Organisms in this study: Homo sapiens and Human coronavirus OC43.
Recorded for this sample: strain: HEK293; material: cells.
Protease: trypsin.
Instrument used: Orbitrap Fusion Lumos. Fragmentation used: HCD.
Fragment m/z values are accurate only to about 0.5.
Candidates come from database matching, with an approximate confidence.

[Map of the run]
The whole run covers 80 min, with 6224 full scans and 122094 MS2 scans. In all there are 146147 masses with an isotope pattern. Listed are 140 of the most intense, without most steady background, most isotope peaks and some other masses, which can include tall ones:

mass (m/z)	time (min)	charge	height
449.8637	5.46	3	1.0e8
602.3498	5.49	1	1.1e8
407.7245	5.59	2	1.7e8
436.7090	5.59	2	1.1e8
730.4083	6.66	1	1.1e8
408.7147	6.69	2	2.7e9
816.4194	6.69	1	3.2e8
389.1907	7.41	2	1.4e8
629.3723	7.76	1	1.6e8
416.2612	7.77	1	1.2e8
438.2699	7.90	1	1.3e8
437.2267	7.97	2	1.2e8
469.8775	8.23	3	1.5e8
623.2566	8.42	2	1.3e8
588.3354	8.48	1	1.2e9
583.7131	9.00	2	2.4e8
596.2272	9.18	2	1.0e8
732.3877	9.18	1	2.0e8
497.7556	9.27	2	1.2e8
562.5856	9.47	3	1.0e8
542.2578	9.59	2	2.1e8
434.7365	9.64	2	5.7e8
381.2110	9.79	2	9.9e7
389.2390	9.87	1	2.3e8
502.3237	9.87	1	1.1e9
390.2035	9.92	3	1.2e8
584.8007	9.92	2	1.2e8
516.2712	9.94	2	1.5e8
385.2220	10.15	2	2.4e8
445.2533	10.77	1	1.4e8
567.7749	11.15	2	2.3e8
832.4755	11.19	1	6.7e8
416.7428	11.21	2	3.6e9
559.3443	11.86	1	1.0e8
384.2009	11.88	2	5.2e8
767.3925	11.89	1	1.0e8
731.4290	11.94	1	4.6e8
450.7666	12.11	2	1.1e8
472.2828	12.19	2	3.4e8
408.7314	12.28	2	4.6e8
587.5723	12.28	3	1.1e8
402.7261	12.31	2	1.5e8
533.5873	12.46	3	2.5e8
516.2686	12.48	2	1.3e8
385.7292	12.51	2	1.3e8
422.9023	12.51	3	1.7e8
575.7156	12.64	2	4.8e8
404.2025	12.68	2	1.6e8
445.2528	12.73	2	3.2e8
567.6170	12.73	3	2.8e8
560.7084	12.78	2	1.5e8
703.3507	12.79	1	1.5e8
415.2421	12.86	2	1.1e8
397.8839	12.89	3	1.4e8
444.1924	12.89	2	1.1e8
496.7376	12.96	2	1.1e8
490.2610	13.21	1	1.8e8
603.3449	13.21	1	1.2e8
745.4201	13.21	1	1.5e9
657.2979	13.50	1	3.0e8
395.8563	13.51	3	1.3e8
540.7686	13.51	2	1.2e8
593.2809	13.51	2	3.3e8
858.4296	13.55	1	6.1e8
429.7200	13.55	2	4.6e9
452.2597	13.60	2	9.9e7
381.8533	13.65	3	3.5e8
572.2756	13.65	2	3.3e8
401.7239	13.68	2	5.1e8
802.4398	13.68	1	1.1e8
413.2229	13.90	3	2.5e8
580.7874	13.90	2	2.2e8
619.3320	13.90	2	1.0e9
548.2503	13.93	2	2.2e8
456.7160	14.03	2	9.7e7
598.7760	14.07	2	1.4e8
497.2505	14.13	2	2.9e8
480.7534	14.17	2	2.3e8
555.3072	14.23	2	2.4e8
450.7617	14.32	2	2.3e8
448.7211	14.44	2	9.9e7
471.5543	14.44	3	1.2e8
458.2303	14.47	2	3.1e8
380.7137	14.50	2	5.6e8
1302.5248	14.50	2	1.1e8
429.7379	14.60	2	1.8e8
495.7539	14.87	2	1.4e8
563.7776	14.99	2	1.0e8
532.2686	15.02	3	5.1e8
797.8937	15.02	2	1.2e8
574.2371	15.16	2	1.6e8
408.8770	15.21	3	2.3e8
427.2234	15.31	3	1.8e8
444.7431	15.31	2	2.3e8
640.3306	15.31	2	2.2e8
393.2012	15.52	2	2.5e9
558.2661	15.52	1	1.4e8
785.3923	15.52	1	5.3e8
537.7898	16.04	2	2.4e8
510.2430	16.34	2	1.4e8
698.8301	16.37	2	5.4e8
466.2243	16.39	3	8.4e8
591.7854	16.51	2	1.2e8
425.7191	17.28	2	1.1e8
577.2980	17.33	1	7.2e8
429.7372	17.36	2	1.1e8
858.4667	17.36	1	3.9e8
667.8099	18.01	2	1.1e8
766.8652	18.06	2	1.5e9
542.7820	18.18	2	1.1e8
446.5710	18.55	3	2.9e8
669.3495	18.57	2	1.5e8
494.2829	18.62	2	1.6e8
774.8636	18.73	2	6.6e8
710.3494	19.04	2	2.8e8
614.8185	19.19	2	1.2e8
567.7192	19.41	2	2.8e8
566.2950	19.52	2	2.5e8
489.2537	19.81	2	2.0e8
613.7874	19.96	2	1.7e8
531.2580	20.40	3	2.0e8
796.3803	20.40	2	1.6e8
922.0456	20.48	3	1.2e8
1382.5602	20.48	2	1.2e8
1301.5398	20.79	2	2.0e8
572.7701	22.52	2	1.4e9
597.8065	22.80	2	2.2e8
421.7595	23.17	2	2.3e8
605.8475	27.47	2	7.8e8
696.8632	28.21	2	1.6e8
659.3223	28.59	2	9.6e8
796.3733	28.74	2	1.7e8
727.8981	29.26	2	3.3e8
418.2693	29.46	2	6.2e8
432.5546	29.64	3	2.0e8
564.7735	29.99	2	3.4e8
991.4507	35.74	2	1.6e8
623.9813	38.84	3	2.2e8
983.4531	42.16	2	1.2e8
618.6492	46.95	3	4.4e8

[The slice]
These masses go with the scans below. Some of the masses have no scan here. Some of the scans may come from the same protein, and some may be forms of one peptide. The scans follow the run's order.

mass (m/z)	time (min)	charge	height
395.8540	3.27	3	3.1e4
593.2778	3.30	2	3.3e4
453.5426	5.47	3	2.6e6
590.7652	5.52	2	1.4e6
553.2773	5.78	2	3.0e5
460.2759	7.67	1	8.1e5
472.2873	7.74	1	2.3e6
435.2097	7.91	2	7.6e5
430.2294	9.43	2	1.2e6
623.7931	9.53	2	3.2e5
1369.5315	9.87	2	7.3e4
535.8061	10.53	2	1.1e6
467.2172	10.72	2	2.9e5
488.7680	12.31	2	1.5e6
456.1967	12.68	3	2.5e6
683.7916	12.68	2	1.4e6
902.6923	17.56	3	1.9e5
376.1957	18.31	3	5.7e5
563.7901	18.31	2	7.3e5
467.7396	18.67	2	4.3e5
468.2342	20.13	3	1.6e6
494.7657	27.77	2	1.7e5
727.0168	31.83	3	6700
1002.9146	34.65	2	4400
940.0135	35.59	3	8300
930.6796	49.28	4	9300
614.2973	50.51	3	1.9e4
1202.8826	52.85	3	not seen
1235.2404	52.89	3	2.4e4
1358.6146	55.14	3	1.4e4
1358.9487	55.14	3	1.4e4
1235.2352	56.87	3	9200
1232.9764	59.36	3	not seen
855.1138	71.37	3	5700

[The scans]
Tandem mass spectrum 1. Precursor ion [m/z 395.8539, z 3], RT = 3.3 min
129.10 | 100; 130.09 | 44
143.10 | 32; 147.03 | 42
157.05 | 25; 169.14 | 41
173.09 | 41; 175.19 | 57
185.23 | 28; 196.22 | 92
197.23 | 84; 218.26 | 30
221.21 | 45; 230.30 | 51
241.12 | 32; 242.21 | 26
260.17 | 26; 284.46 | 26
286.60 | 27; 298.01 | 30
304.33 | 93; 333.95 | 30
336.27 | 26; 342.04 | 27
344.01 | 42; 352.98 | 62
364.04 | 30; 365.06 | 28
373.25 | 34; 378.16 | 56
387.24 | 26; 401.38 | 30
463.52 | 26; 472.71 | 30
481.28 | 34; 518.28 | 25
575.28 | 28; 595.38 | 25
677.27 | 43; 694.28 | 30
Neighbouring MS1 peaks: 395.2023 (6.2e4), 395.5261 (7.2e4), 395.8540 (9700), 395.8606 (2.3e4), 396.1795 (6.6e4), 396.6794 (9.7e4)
Marked peaks:
y1	175.19
y2	304.33
b3-NH3	336.27
y5^2+	352.98
y3-H2O	401.38
y7^2+	481.28
y4	575.28
Best hit: (-17.03)-QIQEERDER
P(correct): 0.95
Not ruled out: none close
Protein: U2 snRNP-associated SURP motif-containing protein (U2SURP, O15042)

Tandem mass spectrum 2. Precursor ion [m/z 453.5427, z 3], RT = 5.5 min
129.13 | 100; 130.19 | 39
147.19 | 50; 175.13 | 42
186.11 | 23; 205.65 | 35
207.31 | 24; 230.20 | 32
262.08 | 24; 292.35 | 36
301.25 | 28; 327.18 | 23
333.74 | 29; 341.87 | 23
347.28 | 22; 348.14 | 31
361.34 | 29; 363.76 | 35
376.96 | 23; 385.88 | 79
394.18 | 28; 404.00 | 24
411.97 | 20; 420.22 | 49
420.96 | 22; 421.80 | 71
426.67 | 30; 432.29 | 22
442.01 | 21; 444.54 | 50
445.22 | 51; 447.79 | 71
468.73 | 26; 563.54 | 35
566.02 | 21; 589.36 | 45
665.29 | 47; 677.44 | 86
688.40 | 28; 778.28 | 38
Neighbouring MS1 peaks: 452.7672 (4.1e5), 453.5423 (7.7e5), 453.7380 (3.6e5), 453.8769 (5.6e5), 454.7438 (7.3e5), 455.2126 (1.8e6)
Marked peaks:
y1-H2O	129.13
y1	147.19
b2	301.25
b5^2+	348.14
parent-H2O^3+	447.79
b7^2+	468.73
y5	665.29
Best hit: HYHQQIEM(+15.99)EK
P(correct): 0.99
Not ruled out: none close
Protein: Sushi domain-containing protein 5 (SUSD5, O60279)

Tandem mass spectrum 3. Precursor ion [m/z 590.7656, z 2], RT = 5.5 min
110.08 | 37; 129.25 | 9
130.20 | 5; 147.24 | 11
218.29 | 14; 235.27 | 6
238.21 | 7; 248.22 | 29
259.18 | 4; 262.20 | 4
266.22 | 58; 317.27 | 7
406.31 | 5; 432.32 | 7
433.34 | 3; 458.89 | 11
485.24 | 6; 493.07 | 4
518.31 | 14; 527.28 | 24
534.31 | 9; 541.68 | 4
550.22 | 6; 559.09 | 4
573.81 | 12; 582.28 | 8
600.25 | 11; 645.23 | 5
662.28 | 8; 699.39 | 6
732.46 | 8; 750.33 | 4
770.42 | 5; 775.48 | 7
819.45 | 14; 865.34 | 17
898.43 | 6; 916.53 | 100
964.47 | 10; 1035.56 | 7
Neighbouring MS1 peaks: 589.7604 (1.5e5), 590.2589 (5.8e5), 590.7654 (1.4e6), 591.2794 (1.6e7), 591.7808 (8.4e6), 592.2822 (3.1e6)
Marked peaks:
y1-H2O	129.25
y1	147.24
b3	259.18
y2	262.20
b4	406.31
y5	534.31
y6-NH3	645.23
y6	662.28
y7	775.48
Best hit: SGNM(+15.99)IQSANDK
P(correct): 0.90
Not ruled out: none close
Protein: CLIP-associating protein 1 (CLASP1, Q7Z460)

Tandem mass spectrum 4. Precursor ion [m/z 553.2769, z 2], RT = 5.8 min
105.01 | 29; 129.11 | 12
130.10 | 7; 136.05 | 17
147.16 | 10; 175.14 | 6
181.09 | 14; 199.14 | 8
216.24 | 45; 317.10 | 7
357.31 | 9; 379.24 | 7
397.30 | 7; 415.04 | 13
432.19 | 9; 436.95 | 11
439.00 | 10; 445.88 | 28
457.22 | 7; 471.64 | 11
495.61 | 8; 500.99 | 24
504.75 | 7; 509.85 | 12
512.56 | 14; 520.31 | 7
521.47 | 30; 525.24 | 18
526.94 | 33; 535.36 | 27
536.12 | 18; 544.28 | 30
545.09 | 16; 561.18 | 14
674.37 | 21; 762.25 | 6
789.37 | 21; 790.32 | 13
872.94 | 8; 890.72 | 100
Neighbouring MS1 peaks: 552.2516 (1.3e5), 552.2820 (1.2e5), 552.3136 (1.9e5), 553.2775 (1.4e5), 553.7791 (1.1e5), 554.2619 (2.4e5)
Marked peaks:
y1-H2O	129.11
y1	147.16
b2-NH3	199.14
b2	216.24
b3	317.10
y3 or b4	432.19
y7^2+	445.88
y8^2+	509.85
y4	561.18
y5 or b6	674.37
y6	789.37
y6 iso1	790.32
y7	890.72
Best hit: SQTDIEREK
P(correct): 0.99
Not ruled out: none close
Protein: Oxysterol-binding protein-related protein 3 (OSBPL3, Q9H4L5)

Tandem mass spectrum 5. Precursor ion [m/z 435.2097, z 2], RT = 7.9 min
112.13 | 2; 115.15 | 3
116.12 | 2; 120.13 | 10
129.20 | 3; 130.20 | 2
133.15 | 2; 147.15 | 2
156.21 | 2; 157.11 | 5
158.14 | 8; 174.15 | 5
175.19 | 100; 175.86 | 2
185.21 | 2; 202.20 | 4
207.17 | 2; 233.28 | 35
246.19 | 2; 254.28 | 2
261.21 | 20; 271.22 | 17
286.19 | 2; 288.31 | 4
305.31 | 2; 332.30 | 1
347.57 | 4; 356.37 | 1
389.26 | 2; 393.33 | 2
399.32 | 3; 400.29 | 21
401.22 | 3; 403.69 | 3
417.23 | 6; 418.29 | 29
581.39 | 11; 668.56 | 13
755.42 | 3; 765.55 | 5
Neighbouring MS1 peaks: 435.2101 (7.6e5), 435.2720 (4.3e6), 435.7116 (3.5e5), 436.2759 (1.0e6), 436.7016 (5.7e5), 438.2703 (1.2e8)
Marked peaks:
Imm-F	120.13
y1-H2O	157.11
y1-NH3	158.14
a2	174.15
y1	175.19
b2	202.20
y2	246.19
a3	261.21
b3-H2O	271.22
y4-NH3	417.23
b4-H2O	418.29
y5	581.39
y6	668.56
y7	755.42
Best hit: NSSFSTAR
P(correct): 0.99
Not ruled out: none close
Protein: SH3 and PX domain-containing protein 2A (SH3PXD2A, Q5TCZ1)

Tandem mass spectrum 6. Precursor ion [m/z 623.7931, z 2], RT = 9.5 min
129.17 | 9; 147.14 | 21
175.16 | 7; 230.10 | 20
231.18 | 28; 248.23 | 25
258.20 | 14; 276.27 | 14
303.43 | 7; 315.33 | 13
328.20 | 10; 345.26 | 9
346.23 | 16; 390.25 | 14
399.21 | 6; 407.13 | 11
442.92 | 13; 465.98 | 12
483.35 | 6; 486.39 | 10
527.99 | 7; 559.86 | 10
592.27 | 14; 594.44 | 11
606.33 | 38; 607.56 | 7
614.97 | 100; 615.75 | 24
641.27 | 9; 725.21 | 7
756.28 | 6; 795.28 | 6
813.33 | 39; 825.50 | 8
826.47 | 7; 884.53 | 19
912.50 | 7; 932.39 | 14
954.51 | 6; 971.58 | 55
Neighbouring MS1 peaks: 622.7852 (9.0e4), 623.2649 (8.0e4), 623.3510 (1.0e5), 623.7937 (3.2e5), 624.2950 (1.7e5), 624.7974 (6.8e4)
Marked peaks:
y1-H2O	129.17
y1	147.14
a2	248.23
b2-H2O	258.20
b2	276.27
y3	303.43
b3-H2O	345.26
b3-NH3	346.23
y4	390.25
y8^2+	407.13
y9^2+	442.92
y10^2+	486.39
y11^2+	559.86
b6	606.33
parent-H2O^2+	614.97
y6	641.27
y7	756.28
y8-H2O	795.28
y8	813.33
y9	884.53
y10-NH3	954.51
y10	971.58
Best hit: QFSAGDNHSGVK
P(correct): 0.99
Not ruled out: none close
Protein: Sushi domain-containing protein 5 (SUSD5, O60279)

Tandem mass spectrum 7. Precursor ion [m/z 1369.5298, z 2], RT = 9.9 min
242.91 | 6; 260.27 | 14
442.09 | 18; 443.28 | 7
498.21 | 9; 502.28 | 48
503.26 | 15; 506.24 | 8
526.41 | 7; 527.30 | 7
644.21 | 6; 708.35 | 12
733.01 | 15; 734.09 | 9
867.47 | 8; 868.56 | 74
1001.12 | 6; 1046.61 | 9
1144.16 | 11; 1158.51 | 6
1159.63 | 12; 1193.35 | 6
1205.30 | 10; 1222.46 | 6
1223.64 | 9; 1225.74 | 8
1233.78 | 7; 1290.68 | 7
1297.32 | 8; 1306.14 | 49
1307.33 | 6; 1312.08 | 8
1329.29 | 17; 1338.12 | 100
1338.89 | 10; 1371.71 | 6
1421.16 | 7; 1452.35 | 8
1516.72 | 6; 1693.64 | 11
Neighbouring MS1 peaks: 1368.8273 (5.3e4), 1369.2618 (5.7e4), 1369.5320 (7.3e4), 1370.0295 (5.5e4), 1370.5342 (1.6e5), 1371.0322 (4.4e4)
Marked peaks:
a5	498.21
y4	506.24
b5	526.41
y6	708.35
b11 or y10-H2O	1046.61
y12	1222.46
b15	1516.72
Best hit: SSDVHSSGSSDAHM(+15.99)DASGPSDSDM(+15.99)PSR
P(correct): 0.60
Not ruled out: none close
Protein: U2 snRNP-associated SURP motif-containing protein (U2SURP, O15042), if the peptide is right

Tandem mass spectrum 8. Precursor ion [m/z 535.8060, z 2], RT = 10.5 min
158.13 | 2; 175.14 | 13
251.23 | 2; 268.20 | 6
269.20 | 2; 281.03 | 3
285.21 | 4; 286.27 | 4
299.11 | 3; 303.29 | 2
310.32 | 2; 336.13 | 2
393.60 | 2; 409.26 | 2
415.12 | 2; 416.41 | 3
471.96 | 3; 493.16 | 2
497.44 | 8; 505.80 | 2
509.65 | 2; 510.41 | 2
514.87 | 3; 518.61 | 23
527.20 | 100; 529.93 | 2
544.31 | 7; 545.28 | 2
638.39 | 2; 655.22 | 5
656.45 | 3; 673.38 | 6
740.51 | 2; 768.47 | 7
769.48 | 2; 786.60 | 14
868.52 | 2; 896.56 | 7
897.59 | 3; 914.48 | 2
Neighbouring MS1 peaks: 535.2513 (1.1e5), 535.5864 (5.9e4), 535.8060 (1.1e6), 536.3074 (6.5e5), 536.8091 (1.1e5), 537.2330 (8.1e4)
Marked peaks:
y1-NH3	158.13
y1	175.14
b2-NH3	268.20
y2	303.29
y3	416.41
y7^2+	471.96
b4-NH3	510.41
y4	544.31
y4 iso1	545.28
b5-NH3	638.39
y5	673.38
a6	740.51
y6	786.60
a7	868.52
b7	896.56
b7 iso1	897.59
Best hit: QRIEQLQR
P(correct): 0.99
Not ruled out: none close
Protein: Oxysterol-binding protein-related protein 3 (OSBPL3, Q9H4L5)

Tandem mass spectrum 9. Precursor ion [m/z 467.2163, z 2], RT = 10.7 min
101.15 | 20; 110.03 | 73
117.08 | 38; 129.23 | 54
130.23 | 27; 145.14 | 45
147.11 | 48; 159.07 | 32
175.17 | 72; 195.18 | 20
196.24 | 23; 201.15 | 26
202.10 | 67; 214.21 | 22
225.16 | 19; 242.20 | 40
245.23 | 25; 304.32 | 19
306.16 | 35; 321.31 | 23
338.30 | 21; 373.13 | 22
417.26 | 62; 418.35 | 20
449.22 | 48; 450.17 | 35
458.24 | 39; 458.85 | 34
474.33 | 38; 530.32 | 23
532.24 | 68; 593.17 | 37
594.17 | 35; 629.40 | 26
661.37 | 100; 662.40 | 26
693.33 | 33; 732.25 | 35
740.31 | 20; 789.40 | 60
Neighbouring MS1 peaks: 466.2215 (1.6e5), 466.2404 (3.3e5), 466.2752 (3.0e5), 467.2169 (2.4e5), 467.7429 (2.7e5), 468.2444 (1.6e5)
Marked peaks:
a2	117.08
b2	145.14
y1	175.17
b3	202.10
y2	304.32
y3	417.26
y3 iso1	418.35
parent-H2O^2+	458.24
y4	532.24
y5	661.37
y5 iso1	662.40
y6	732.25
y7	789.40
Best hit: SGGAEDLER
P(correct): 0.99
Not ruled out: none close
Protein: RNA-binding motif protein, X-linked 2 (RBMX2, Q9Y388)

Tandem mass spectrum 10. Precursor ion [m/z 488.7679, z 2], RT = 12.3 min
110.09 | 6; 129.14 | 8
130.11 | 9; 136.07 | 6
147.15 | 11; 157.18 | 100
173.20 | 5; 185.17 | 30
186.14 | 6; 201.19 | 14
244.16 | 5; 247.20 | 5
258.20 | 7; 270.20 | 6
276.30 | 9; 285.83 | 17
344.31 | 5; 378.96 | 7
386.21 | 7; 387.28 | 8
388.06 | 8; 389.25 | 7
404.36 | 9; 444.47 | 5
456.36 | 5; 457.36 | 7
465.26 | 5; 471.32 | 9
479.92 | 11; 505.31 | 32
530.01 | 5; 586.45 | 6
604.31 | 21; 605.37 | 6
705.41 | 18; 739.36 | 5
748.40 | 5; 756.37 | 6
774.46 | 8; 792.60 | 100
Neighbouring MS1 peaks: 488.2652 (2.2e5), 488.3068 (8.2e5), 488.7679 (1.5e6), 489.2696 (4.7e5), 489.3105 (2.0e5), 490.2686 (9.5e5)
Marked peaks:
y1-H2O	129.14
y1-NH3	130.11
y1	147.15
a2	157.18
b2	185.17
a3	244.16
y2-H2O	258.20
y2	276.30
y3-H2O	386.21
y3-NH3	387.28
y3	404.36
parent-H2O^2+	479.92
y4	505.31
y5-H2O	586.45
y5	604.31
y5 iso1	605.37
y6	705.41
y7-H2O	774.46
y7	792.60
Best hit: ALSTVTQEK
P(correct): 0.99
Not ruled out: none close
Protein: Pericentrin (PCNT, O95613)

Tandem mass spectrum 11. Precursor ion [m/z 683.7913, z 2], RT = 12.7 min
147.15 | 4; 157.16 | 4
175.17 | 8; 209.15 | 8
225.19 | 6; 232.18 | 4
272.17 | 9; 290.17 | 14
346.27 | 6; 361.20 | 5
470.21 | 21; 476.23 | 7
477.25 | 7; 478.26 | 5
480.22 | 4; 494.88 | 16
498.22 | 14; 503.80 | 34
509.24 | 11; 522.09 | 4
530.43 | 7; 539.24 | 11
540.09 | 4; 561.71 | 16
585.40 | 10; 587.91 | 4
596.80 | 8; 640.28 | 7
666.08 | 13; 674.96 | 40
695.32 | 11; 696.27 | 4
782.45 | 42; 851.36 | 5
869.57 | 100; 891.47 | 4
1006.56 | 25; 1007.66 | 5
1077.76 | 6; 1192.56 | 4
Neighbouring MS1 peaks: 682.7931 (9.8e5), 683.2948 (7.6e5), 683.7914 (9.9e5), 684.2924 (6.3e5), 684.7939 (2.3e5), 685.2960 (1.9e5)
Marked peaks:
a2	147.15
y2	232.18
b3-H2O	272.17
b3	290.17
y3	346.27
b4	361.20
a5	470.21
b5-H2O	480.22
y8-H2O^2+	494.88
b5	498.22
y8^2+	503.80
y4	509.24
y9-H2O^2+	530.43
y9^2+	539.24
b6	585.40
y11^2+	640.28
parent-H2O^2+	674.96
y5	695.32
y5 iso1	696.27
y6	782.45
y7-H2O	851.36
y7	869.57
y8	1006.56
y8 iso1	1007.66
Best hit: SSDAHSSWYNGR
P(correct): 0.99
Not ruled out: none close
Protein: RNA-binding motif protein, X-linked 2 (RBMX2, Q9Y388)

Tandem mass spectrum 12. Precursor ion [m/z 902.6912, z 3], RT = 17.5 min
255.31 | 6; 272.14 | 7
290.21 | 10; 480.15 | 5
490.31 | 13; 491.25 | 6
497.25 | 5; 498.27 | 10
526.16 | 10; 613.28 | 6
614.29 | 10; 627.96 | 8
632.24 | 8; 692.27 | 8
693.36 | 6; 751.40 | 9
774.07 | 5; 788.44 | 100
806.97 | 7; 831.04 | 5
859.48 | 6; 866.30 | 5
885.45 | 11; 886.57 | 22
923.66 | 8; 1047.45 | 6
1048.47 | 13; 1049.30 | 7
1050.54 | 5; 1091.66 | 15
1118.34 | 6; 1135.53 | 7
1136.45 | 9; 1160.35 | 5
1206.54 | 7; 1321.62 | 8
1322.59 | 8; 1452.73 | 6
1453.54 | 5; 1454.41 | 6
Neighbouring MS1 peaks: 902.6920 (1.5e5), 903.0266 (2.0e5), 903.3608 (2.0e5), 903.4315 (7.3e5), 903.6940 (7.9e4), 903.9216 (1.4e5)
Marked peaks:
b3-H2O	272.14
b3	290.21
y4	490.31
a5	498.27
b5	526.16
b6	613.28
b13^2+	627.96
y6	692.27
y16^2+	831.04
y21^2+	1047.45
y10	1048.47
y10 iso1	1049.30
y11	1135.53
y12	1206.54
y13	1321.62
y14	1452.73
y14 iso1	1453.54
Best hit: SSDVHSSGSSDAHMDASGPSDSDMPSR
P(correct): 0.90
Not ruled out: none close
Protein: U2 snRNP-associated SURP motif-containing protein (U2SURP, O15042)

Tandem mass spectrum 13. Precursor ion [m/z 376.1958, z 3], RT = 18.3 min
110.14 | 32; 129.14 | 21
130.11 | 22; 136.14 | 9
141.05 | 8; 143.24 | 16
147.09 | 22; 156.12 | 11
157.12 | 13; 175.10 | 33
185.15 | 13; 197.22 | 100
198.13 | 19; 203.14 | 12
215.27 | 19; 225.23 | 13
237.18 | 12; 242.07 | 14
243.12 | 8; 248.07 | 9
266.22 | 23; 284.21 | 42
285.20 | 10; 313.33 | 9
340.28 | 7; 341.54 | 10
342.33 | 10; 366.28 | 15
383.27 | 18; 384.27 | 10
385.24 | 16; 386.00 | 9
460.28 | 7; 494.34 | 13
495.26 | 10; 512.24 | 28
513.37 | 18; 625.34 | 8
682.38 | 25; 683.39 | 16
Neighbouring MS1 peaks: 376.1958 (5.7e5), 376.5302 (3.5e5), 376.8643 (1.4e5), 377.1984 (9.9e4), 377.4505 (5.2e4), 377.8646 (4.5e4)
Marked peaks:
Imm-H	110.14
y1-H2O	129.14
y1-NH3	130.11
y1	147.09
y2	284.21
y5^2+	313.33
b3-H2O	340.28
y3	383.27
y7^2+	385.24
y4	512.24
y5	625.34
y6	682.38
Best hit: ELDSGLEVHK
P(correct): 0.99
Not ruled out: none close
Protein: BTB/POZ domain-containing protein KCTD3 (KCTD3, Q9Y597)

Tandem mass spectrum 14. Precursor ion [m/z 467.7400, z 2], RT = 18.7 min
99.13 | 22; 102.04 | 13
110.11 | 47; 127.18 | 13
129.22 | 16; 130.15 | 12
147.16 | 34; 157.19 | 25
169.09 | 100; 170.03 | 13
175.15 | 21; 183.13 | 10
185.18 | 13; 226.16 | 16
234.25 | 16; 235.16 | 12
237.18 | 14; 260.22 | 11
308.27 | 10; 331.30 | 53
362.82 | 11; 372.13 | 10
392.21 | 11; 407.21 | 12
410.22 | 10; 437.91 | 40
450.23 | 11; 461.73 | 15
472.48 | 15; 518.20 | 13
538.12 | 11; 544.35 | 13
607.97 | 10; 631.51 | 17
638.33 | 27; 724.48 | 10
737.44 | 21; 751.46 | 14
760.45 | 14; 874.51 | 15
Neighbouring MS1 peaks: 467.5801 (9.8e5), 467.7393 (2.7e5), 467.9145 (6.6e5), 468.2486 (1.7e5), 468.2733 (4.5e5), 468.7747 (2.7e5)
Marked peaks:
y1-H2O	129.22
y1 or a2	147.16
b2-H2O	157.19
b2	175.15
y2	260.22
y4	518.20
y5	631.51
y6	760.45
Best hit: SSEIEELK
P(correct): 0.99
Not ruled out: none close
Protein: Pericentrin (PCNT, O95613)

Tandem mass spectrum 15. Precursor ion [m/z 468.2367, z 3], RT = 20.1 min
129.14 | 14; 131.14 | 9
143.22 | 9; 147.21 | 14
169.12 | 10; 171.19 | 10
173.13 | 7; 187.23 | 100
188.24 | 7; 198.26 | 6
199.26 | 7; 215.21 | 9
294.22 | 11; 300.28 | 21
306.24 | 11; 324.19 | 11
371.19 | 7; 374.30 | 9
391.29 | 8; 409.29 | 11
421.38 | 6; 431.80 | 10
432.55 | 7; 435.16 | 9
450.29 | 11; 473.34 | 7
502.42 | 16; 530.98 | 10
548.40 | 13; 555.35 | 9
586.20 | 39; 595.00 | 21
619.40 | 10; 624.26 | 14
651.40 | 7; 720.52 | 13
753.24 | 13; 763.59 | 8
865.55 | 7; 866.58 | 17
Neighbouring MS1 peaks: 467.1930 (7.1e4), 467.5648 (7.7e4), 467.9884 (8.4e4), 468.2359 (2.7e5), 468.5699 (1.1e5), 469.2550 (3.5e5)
Marked peaks:
y1-H2O	129.14
y1	147.21
a2	187.23
b2	215.21
y2	294.22
y8^2+	502.42
y9^2+	530.98
b10^2+	555.35
y10-H2O^2+ or y10-NH3^2+	586.20
y10^2+	595.00
y5	624.26
y11^2+	651.40
y6	753.24
y7 or b8	866.58
Best hit: TIQGHLQ(+0.98)SENFK
P(correct): 0.70
Not ruled out: TIQGHLQSEN(+0.98)FK - 0.25
The doubt is over which residue is modified.
Protein: U2 snRNP-associated SURP motif-containing protein (U2SURP, O15042)

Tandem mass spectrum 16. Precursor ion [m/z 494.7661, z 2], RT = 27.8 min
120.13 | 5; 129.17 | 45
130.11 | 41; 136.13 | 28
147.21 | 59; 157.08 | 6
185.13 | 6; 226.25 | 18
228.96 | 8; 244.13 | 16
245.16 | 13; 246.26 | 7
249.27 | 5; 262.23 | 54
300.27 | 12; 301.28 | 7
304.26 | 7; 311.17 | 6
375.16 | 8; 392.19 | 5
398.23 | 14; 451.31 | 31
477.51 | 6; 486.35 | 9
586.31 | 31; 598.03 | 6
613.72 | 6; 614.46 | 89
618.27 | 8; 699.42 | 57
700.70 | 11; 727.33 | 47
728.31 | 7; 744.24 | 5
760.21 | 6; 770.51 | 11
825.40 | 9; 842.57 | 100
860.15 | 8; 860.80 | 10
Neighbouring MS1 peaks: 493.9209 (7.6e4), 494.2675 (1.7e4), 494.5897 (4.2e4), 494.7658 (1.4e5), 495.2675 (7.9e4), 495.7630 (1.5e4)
Marked peaks:
Imm-F	120.13
a1	129.17
Imm-Y	136.13
y1	147.21
y2-H2O	244.13
y2	262.23
b2	304.26
y3	375.16
b3	451.31
b4	614.46
b5	727.33
b5 iso1	728.31
b6-NH3	825.40
b6	842.57
Best hit: RFFYLDK
P(correct): 0.99
Not ruled out: none close
Protein: Oxysterol-binding protein-related protein 3 (OSBPL3, Q9H4L5)

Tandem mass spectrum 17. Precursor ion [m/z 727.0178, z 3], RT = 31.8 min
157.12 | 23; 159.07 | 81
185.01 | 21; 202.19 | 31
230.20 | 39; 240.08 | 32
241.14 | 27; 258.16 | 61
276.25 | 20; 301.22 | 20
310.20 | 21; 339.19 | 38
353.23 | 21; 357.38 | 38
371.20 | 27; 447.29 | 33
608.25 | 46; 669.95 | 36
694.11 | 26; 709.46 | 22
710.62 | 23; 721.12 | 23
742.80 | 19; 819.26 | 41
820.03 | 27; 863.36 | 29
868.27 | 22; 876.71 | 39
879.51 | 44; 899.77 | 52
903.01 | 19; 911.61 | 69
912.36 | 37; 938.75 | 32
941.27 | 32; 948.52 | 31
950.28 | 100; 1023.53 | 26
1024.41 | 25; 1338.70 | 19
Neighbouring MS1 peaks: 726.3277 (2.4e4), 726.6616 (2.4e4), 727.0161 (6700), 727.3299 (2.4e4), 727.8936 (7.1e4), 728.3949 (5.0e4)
Marked peaks: none
Best hit: no peptide assigned

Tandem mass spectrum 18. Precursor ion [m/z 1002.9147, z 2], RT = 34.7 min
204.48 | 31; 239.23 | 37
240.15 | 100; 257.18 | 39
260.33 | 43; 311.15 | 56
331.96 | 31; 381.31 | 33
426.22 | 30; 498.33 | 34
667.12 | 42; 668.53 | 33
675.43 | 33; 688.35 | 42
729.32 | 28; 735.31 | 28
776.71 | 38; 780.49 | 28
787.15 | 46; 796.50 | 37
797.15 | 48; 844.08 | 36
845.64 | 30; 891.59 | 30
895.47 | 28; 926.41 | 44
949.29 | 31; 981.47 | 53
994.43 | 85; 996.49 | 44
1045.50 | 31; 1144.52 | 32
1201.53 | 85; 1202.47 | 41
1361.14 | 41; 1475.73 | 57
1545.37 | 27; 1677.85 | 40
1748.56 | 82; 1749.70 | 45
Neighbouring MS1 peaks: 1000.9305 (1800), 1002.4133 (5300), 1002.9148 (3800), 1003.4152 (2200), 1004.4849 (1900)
Marked peaks: none
Best hit: no peptide assigned

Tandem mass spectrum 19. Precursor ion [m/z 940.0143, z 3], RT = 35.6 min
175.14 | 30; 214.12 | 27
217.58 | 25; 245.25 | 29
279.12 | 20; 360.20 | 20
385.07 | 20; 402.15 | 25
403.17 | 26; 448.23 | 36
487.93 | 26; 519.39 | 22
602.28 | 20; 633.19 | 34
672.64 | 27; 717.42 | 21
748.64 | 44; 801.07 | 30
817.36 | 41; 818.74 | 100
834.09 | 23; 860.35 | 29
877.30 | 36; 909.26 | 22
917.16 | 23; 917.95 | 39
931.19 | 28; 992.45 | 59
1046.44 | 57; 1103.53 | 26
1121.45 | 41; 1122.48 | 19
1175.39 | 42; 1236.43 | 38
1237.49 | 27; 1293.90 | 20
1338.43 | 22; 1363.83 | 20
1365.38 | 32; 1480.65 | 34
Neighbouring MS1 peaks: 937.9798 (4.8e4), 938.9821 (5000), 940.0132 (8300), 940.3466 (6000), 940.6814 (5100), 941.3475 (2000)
Marked peaks:
y1	175.14
y3	448.23
y4	519.39
b5	602.28
y5	633.19
y7-NH3	860.35
y7	877.30
y8	992.45
b8	1046.44
y9-H2O	1103.53
y9	1121.45
y9 iso1	1122.48
b9	1175.39
y10	1236.43
y10 iso1	1237.49
b10	1338.43
y11	1365.38
y12	1480.65
Best hit: FDHDSWEEEYDEDEDEDNAC(+57.02)LR
P(correct): 0.99
Not ruled out: none close
Protein: Pleckstrin homology domain-containing family G member 5 (PLEKHG5, O94827)

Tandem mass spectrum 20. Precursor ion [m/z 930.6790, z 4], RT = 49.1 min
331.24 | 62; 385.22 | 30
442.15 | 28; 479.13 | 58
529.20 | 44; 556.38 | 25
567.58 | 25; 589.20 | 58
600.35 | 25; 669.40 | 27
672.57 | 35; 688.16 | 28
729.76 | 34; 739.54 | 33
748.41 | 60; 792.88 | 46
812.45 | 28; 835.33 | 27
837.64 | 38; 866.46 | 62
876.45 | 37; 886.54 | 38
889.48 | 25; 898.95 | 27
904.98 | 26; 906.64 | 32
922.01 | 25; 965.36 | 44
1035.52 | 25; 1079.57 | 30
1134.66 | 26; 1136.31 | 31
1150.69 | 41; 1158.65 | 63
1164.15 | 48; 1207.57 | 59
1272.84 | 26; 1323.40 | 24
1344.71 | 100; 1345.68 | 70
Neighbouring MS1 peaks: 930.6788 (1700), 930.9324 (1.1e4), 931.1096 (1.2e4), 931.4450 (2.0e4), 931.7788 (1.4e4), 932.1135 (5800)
Marked peaks:
y3	331.24
y4-H2O	442.15
y5	589.20
y6 or y18-H2O^3+	688.16
y7	835.33
b15^2+ or y8-NH3	889.48
y8	906.64
y9	1035.52
y10	1136.31
b20^2+	1164.15
Best hit: N(+0.98)GSFWRPPPLNPYLHGM(+15.99)SEEQETEAFVEEPSK
P(correct): 0.45
Not ruled out: NGSFWRPPPLN(+0.98)PYLHGM(+15.99)SEEQETEAFVEEPSK - 0.15
The doubt is over which residue is modified.
Protein: U2 snRNP-associated SURP motif-containing protein (U2SURP, O15042), if the peptide is right

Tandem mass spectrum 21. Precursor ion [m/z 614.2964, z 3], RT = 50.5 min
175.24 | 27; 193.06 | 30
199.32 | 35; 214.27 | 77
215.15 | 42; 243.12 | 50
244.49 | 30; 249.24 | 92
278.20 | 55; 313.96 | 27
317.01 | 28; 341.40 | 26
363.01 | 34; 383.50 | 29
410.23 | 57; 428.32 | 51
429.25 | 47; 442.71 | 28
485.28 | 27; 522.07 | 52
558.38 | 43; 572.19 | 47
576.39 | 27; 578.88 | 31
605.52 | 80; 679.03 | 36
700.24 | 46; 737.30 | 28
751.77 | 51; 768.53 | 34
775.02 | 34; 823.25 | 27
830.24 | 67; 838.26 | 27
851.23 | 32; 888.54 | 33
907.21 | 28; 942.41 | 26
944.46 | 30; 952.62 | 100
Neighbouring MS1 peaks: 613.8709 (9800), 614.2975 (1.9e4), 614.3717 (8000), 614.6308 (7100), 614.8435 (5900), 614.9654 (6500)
Marked peaks: none
Best hit: unidentified

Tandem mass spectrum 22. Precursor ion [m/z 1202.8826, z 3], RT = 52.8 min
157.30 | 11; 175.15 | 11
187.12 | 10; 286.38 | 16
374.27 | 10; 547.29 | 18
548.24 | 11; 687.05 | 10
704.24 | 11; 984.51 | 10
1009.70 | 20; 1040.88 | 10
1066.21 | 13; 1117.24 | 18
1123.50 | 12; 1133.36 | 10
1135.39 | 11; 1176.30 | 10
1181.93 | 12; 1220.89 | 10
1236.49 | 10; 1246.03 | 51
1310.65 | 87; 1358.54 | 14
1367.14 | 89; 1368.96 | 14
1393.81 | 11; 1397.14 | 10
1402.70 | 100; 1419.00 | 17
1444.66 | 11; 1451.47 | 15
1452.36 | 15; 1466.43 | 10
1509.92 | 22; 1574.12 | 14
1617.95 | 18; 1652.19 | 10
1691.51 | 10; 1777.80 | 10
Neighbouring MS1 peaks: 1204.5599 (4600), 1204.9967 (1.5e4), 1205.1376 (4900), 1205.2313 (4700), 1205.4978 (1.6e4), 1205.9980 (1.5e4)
Marked peaks: none
Best hit: no reliable match

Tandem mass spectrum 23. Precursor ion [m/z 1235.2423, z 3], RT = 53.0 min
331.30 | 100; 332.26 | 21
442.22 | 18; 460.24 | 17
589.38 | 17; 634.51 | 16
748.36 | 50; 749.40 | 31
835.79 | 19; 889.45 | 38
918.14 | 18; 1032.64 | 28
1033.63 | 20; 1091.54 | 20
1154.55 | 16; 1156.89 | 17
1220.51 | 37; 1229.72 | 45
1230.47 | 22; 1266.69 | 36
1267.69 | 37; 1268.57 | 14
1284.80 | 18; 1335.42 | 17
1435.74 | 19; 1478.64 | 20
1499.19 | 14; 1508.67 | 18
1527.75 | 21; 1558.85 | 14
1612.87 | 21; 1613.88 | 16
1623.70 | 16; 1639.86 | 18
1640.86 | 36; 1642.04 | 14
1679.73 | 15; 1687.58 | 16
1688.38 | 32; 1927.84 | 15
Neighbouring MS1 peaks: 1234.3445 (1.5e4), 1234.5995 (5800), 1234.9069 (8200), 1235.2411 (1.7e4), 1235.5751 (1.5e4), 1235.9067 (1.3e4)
Marked peaks:
y3	331.30
y4-H2O	442.22
y4	460.24
y5	589.38
b11^2+	634.51
b15^2+ or y8-NH3	889.45
b16^2+	918.14
y18^2+	1032.64
b19^2+	1091.54
b21^2+	1220.51
b11	1267.69
b11 iso1	1268.57
b22^2+	1284.80
b23^2+	1335.42
y26^2+	1478.64
b26^2+	1508.67
b13	1527.75
a14	1612.87
b14	1640.86
b14 iso1	1642.04
b29^2+	1687.58
Best hit: N(+0.98)GSFWRPPPLNPYLHGMSEEQETEAFVEEPSK
P(correct): 0.40
Not ruled out: NGSFWRPPPLN(+0.98)PYLHGMSEEQETEAFVEEPSK - 0.40
The doubt is over which residue is modified.
Protein: U2 snRNP-associated SURP motif-containing protein (U2SURP, O15042)

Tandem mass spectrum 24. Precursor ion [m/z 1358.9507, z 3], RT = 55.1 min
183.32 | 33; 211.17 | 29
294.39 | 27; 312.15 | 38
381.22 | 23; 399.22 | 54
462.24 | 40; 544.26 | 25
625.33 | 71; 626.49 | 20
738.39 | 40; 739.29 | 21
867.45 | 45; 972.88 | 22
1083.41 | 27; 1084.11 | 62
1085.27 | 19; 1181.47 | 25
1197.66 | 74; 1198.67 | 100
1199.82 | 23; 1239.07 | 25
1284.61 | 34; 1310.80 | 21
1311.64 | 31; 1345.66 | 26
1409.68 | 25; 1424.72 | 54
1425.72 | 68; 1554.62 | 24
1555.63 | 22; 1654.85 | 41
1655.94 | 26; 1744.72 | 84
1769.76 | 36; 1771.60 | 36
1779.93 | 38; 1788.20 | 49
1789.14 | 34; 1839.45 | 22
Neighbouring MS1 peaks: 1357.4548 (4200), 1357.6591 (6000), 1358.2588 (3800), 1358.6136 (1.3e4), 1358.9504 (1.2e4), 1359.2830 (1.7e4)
Marked peaks:
b6^2+	294.39
b4-H2O	381.22
b4	399.22
y4	462.24
y5	625.33
y5 iso1	626.49
y6	738.39
y6 iso1	739.29
y7	867.45
y9	1083.41
y20-H2O^2+ or y10-NH3	1181.47
y10	1198.67
y10 iso1	1199.82
y21^2+	1239.07
y11	1311.64
y12	1425.72
y13	1554.62
y13 iso1	1555.63
y31^2+	1744.72
y32^2+	1788.20
Best hit: TSPLTSPTNC(+57.02)SHGGLSPSMLDYDTENLN(+0.98)SEEIYSSLR at M+1
P(correct): 0.50
Not ruled out: TSPLTSPTNC(+57.02)SHGGLSPSMLDYDTENLNSEEIYSSLR at M+2 - 0.15; TSPLTSPTN(+0.98)C(+57.02)SHGGLSPSMLDYDTENLNSEEIYSSLR at M+1 - 0.10; TSPLTSPTNC(+57.02)SHGGLSPSMLDYDTEN(+0.98)LNSEEIYSSLR at M+1 - 0.10
Either deamidation, or the instrument picked a heavier isotope.
Protein: a variant or close relative of CLIP-associating protein 1 (CLASP1, Q7Z460)

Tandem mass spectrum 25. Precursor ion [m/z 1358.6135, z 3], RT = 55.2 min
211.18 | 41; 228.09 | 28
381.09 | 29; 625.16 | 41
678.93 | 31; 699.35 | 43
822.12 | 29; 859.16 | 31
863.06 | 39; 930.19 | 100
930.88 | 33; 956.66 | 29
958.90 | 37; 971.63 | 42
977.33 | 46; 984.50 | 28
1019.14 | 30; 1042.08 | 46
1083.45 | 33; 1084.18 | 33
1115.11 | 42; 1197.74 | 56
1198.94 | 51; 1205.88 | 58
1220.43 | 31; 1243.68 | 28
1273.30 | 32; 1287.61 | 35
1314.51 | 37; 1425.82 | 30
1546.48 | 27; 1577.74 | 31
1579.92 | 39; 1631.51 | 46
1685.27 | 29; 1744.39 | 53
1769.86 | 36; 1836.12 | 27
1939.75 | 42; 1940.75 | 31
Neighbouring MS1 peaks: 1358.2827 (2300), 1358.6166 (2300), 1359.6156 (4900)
Marked peaks:
b4-H2O	381.09
y5	625.16
b14^2+	699.35
b19^2+	956.66
y9	1083.45
y10	1197.74
y10 iso1	1198.94
y12	1425.82
y31^2+	1744.39
Best hit: TSPLTSPTNC(+57.02)SHGGLSPSMLDYDTEN(+0.98)LNSEEIYSSLR
P(correct): 0.25
Not ruled out: TSPLTSPTNC(+57.02)SHGGLSPSMLDYDTENLN(+0.98)SEEIYSSLR - 0.15; TSPLTSPTNC(+57.02)SHGGLSPSMLDYDTENLNSEEIYSSLR at M+1 - 0.15
Protein: a variant or close relative of CLIP-associating protein 1 (CLASP1, Q7Z460), if the peptide is right

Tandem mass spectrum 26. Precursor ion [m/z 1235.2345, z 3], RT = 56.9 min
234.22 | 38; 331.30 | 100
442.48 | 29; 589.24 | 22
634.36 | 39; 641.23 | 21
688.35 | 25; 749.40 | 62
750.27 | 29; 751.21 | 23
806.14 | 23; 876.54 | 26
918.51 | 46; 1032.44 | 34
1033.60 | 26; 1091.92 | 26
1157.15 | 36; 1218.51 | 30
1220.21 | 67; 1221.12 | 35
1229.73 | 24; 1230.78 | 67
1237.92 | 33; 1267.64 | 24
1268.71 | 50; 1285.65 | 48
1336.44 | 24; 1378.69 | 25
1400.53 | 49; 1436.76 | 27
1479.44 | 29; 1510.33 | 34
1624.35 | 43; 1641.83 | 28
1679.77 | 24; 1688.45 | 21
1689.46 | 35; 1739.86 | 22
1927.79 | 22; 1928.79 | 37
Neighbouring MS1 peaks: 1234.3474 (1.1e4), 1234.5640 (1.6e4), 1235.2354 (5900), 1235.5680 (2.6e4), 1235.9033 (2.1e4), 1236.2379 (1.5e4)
Marked peaks:
y2	234.22
y3	331.30
y4-H2O	442.48
y5	589.24
b11^2+	634.36
y6	688.35
b6	749.40
b6 iso1	750.27
y18^2+	1032.44
b19^2+	1091.92
b21^2+	1220.21
parent-H2O^3+	1229.73
b11	1267.64
Best hit: N(+0.98)GSFWRPPPLNPYLHGMSEEQETEAFVEEPSK
P(correct): 0.40
Not ruled out: none close
Protein: U2 snRNP-associated SURP motif-containing protein (U2SURP, O15042), if the peptide is right

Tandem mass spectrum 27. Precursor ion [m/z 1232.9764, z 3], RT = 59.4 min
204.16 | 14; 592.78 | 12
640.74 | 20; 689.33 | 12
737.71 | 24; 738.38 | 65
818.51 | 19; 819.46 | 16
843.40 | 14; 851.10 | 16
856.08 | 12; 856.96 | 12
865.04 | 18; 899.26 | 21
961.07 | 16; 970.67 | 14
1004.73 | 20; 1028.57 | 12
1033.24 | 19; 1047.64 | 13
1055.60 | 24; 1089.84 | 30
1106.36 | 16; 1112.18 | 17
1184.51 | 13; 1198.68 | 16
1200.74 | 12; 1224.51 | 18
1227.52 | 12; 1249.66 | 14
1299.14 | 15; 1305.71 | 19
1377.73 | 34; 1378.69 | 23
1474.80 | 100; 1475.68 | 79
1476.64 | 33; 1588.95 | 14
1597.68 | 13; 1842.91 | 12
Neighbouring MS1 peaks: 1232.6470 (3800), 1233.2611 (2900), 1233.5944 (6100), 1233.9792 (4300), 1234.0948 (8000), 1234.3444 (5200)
Marked peaks:
y11^2+	592.78
y12^2+	640.74
y13^2+	689.33
y14^2+	738.38
b18^2+	1004.73
b11	1198.68
y23^2+	1249.66
b24^2+	1305.71
y13	1377.73
y13 iso1	1378.69
y14	1474.80
y14 iso1	1475.68
Best hit: AVPIPPHPIYIPPSMMEHTLPPPPSGLPFNAQPR at M+1
P(correct): 0.50
Not ruled out: none close
Protein: U2 snRNP-associated SURP motif-containing protein (U2SURP, O15042), if the peptide is right

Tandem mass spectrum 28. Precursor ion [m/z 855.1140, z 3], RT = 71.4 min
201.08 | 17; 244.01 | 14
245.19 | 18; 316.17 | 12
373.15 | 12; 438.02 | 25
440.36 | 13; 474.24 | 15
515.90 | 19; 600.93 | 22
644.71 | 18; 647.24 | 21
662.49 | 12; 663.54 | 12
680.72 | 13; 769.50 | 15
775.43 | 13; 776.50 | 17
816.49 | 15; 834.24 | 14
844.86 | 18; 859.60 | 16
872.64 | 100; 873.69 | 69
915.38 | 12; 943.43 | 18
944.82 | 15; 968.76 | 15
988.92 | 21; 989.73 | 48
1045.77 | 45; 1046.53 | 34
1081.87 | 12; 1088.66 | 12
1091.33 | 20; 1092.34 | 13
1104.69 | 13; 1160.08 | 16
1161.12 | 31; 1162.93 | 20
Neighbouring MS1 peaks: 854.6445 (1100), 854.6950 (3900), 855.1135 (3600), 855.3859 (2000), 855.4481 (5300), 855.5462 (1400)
Marked peaks:
b2	245.19
b5	474.24
y6	776.50
y8	944.82
y18^2+	1045.77
y21^2+	1160.08
y10	1162.93
Best hit: DETGAIFIDRDPAAFAPILN(+0.98)FLR
P(correct): 0.65
Not ruled out: none close
Protein: BTB/POZ domain-containing protein KCTD3 (KCTD3, Q9Y597), if the peptide is right

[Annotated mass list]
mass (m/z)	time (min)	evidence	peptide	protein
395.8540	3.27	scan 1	(-17.03)-QIQEERDER	U2SURP
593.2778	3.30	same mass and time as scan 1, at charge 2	(-17.03)-QIQEERDER	U2SURP
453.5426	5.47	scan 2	HYHQQIEM(+15.99)EK	SUSD5
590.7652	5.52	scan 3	SGNM(+15.99)IQSANDK	CLASP1
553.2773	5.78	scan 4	SQTDIEREK	OSBPL3
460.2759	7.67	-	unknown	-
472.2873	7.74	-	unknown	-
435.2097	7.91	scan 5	NSSFSTAR	SH3PXD2A
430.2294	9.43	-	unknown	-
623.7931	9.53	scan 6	QFSAGDNHSGVK	SUSD5
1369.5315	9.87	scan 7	SSDVHSSGSSDAHM(+15.99)DASGPSDSDM(+15.99)PSR (uncertain)	U2SURP, if the peptide is right
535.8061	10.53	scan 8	QRIEQLQR	OSBPL3
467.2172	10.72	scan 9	SGGAEDLER	RBMX2
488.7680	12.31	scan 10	ALSTVTQEK	PCNT
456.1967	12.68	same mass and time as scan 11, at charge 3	SSDAHSSWYNGR	RBMX2
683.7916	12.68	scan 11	SSDAHSSWYNGR	RBMX2
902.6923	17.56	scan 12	SSDVHSSGSSDAHMDASGPSDSDMPSR	U2SURP
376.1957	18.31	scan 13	ELDSGLEVHK	KCTD3
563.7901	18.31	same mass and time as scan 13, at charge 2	ELDSGLEVHK	KCTD3
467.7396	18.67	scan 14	SSEIEELK	PCNT
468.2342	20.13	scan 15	TIQGHLQ(+0.98)SENFK (site uncertain)	U2SURP
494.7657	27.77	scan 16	RFFYLDK	OSBPL3
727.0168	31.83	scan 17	unknown	-
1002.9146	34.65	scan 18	unknown	-
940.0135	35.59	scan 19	FDHDSWEEEYDEDEDEDNAC(+57.02)LR	PLEKHG5
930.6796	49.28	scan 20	N(+0.98)GSFWRPPPLNPYLHGM(+15.99)SEEQETEAFVEEPSK (only a guess)	U2SURP, if the peptide is right
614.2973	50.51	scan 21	unknown	-
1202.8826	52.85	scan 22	unknown	-
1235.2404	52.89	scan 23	N(+0.98)GSFWRPPPLNPYLHGMSEEQETEAFVEEPSK (site uncertain)	U2SURP
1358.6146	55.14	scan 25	TSPLTSPTNC(+57.02)SHGGLSPSMLDYDTEN(+0.98)LNSEEIYSSLR (only a guess)	a variant or close relative of CLASP1, if the peptide is right
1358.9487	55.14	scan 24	TSPLTSPTNC(+57.02)SHGGLSPSMLDYDTENLN(+0.98)SEEIYSSLR at M+1 (uncertain)	a variant or close relative of CLASP1
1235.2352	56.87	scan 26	N(+0.98)GSFWRPPPLNPYLHGMSEEQETEAFVEEPSK (only a guess)	U2SURP, if the peptide is right
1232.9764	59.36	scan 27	AVPIPPHPIYIPPSMMEHTLPPPPSGLPFNAQPR at M+1 (uncertain)	U2SURP, if the peptide is right
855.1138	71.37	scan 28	DETGAIFIDRDPAAFAPILN(+0.98)FLR (uncertain)	KCTD3, if the peptide is right

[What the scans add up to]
- Scans 1, 12, 15 and 23: 4 peptides of U2 snRNP-associated SURP motif-containing protein (U2SURP, O15042). These scans cover residues 18-44, 213-221, 499-530 and 636-647 of its 1029 residues. Scans 7, 20, 26 and 27 may belong here too.
- Scans 2 and 6: 2 peptides of Sushi domain-containing protein 5 (SUSD5, O60279). These scans cover residues 317-328 and 619-628 of its 629 residues.
- Scans 3 and 24: 2 peptides of CLIP-associating protein 1 (CLASP1, Q7Z460) or of its close relatives. Scan 25 may belong here too.
- Scans 4, 8 and 16: 3 peptides of Oxysterol-binding protein-related protein 3 (OSBPL3, Q9H4L5). These scans cover residues 72-78, 86-94 and 830-837 of its 887 residues.
- Scans 9 and 11: 2 peptides of RNA-binding motif protein, X-linked 2 (RBMX2, Q9Y388). These scans cover residues 232-240 and 272-283 of its 322 residues.
- Scans 10 and 14: 2 peptides of Pericentrin (PCNT, O95613). These scans cover residues 1711-1718 and 3058-3066 of its 3336 residues.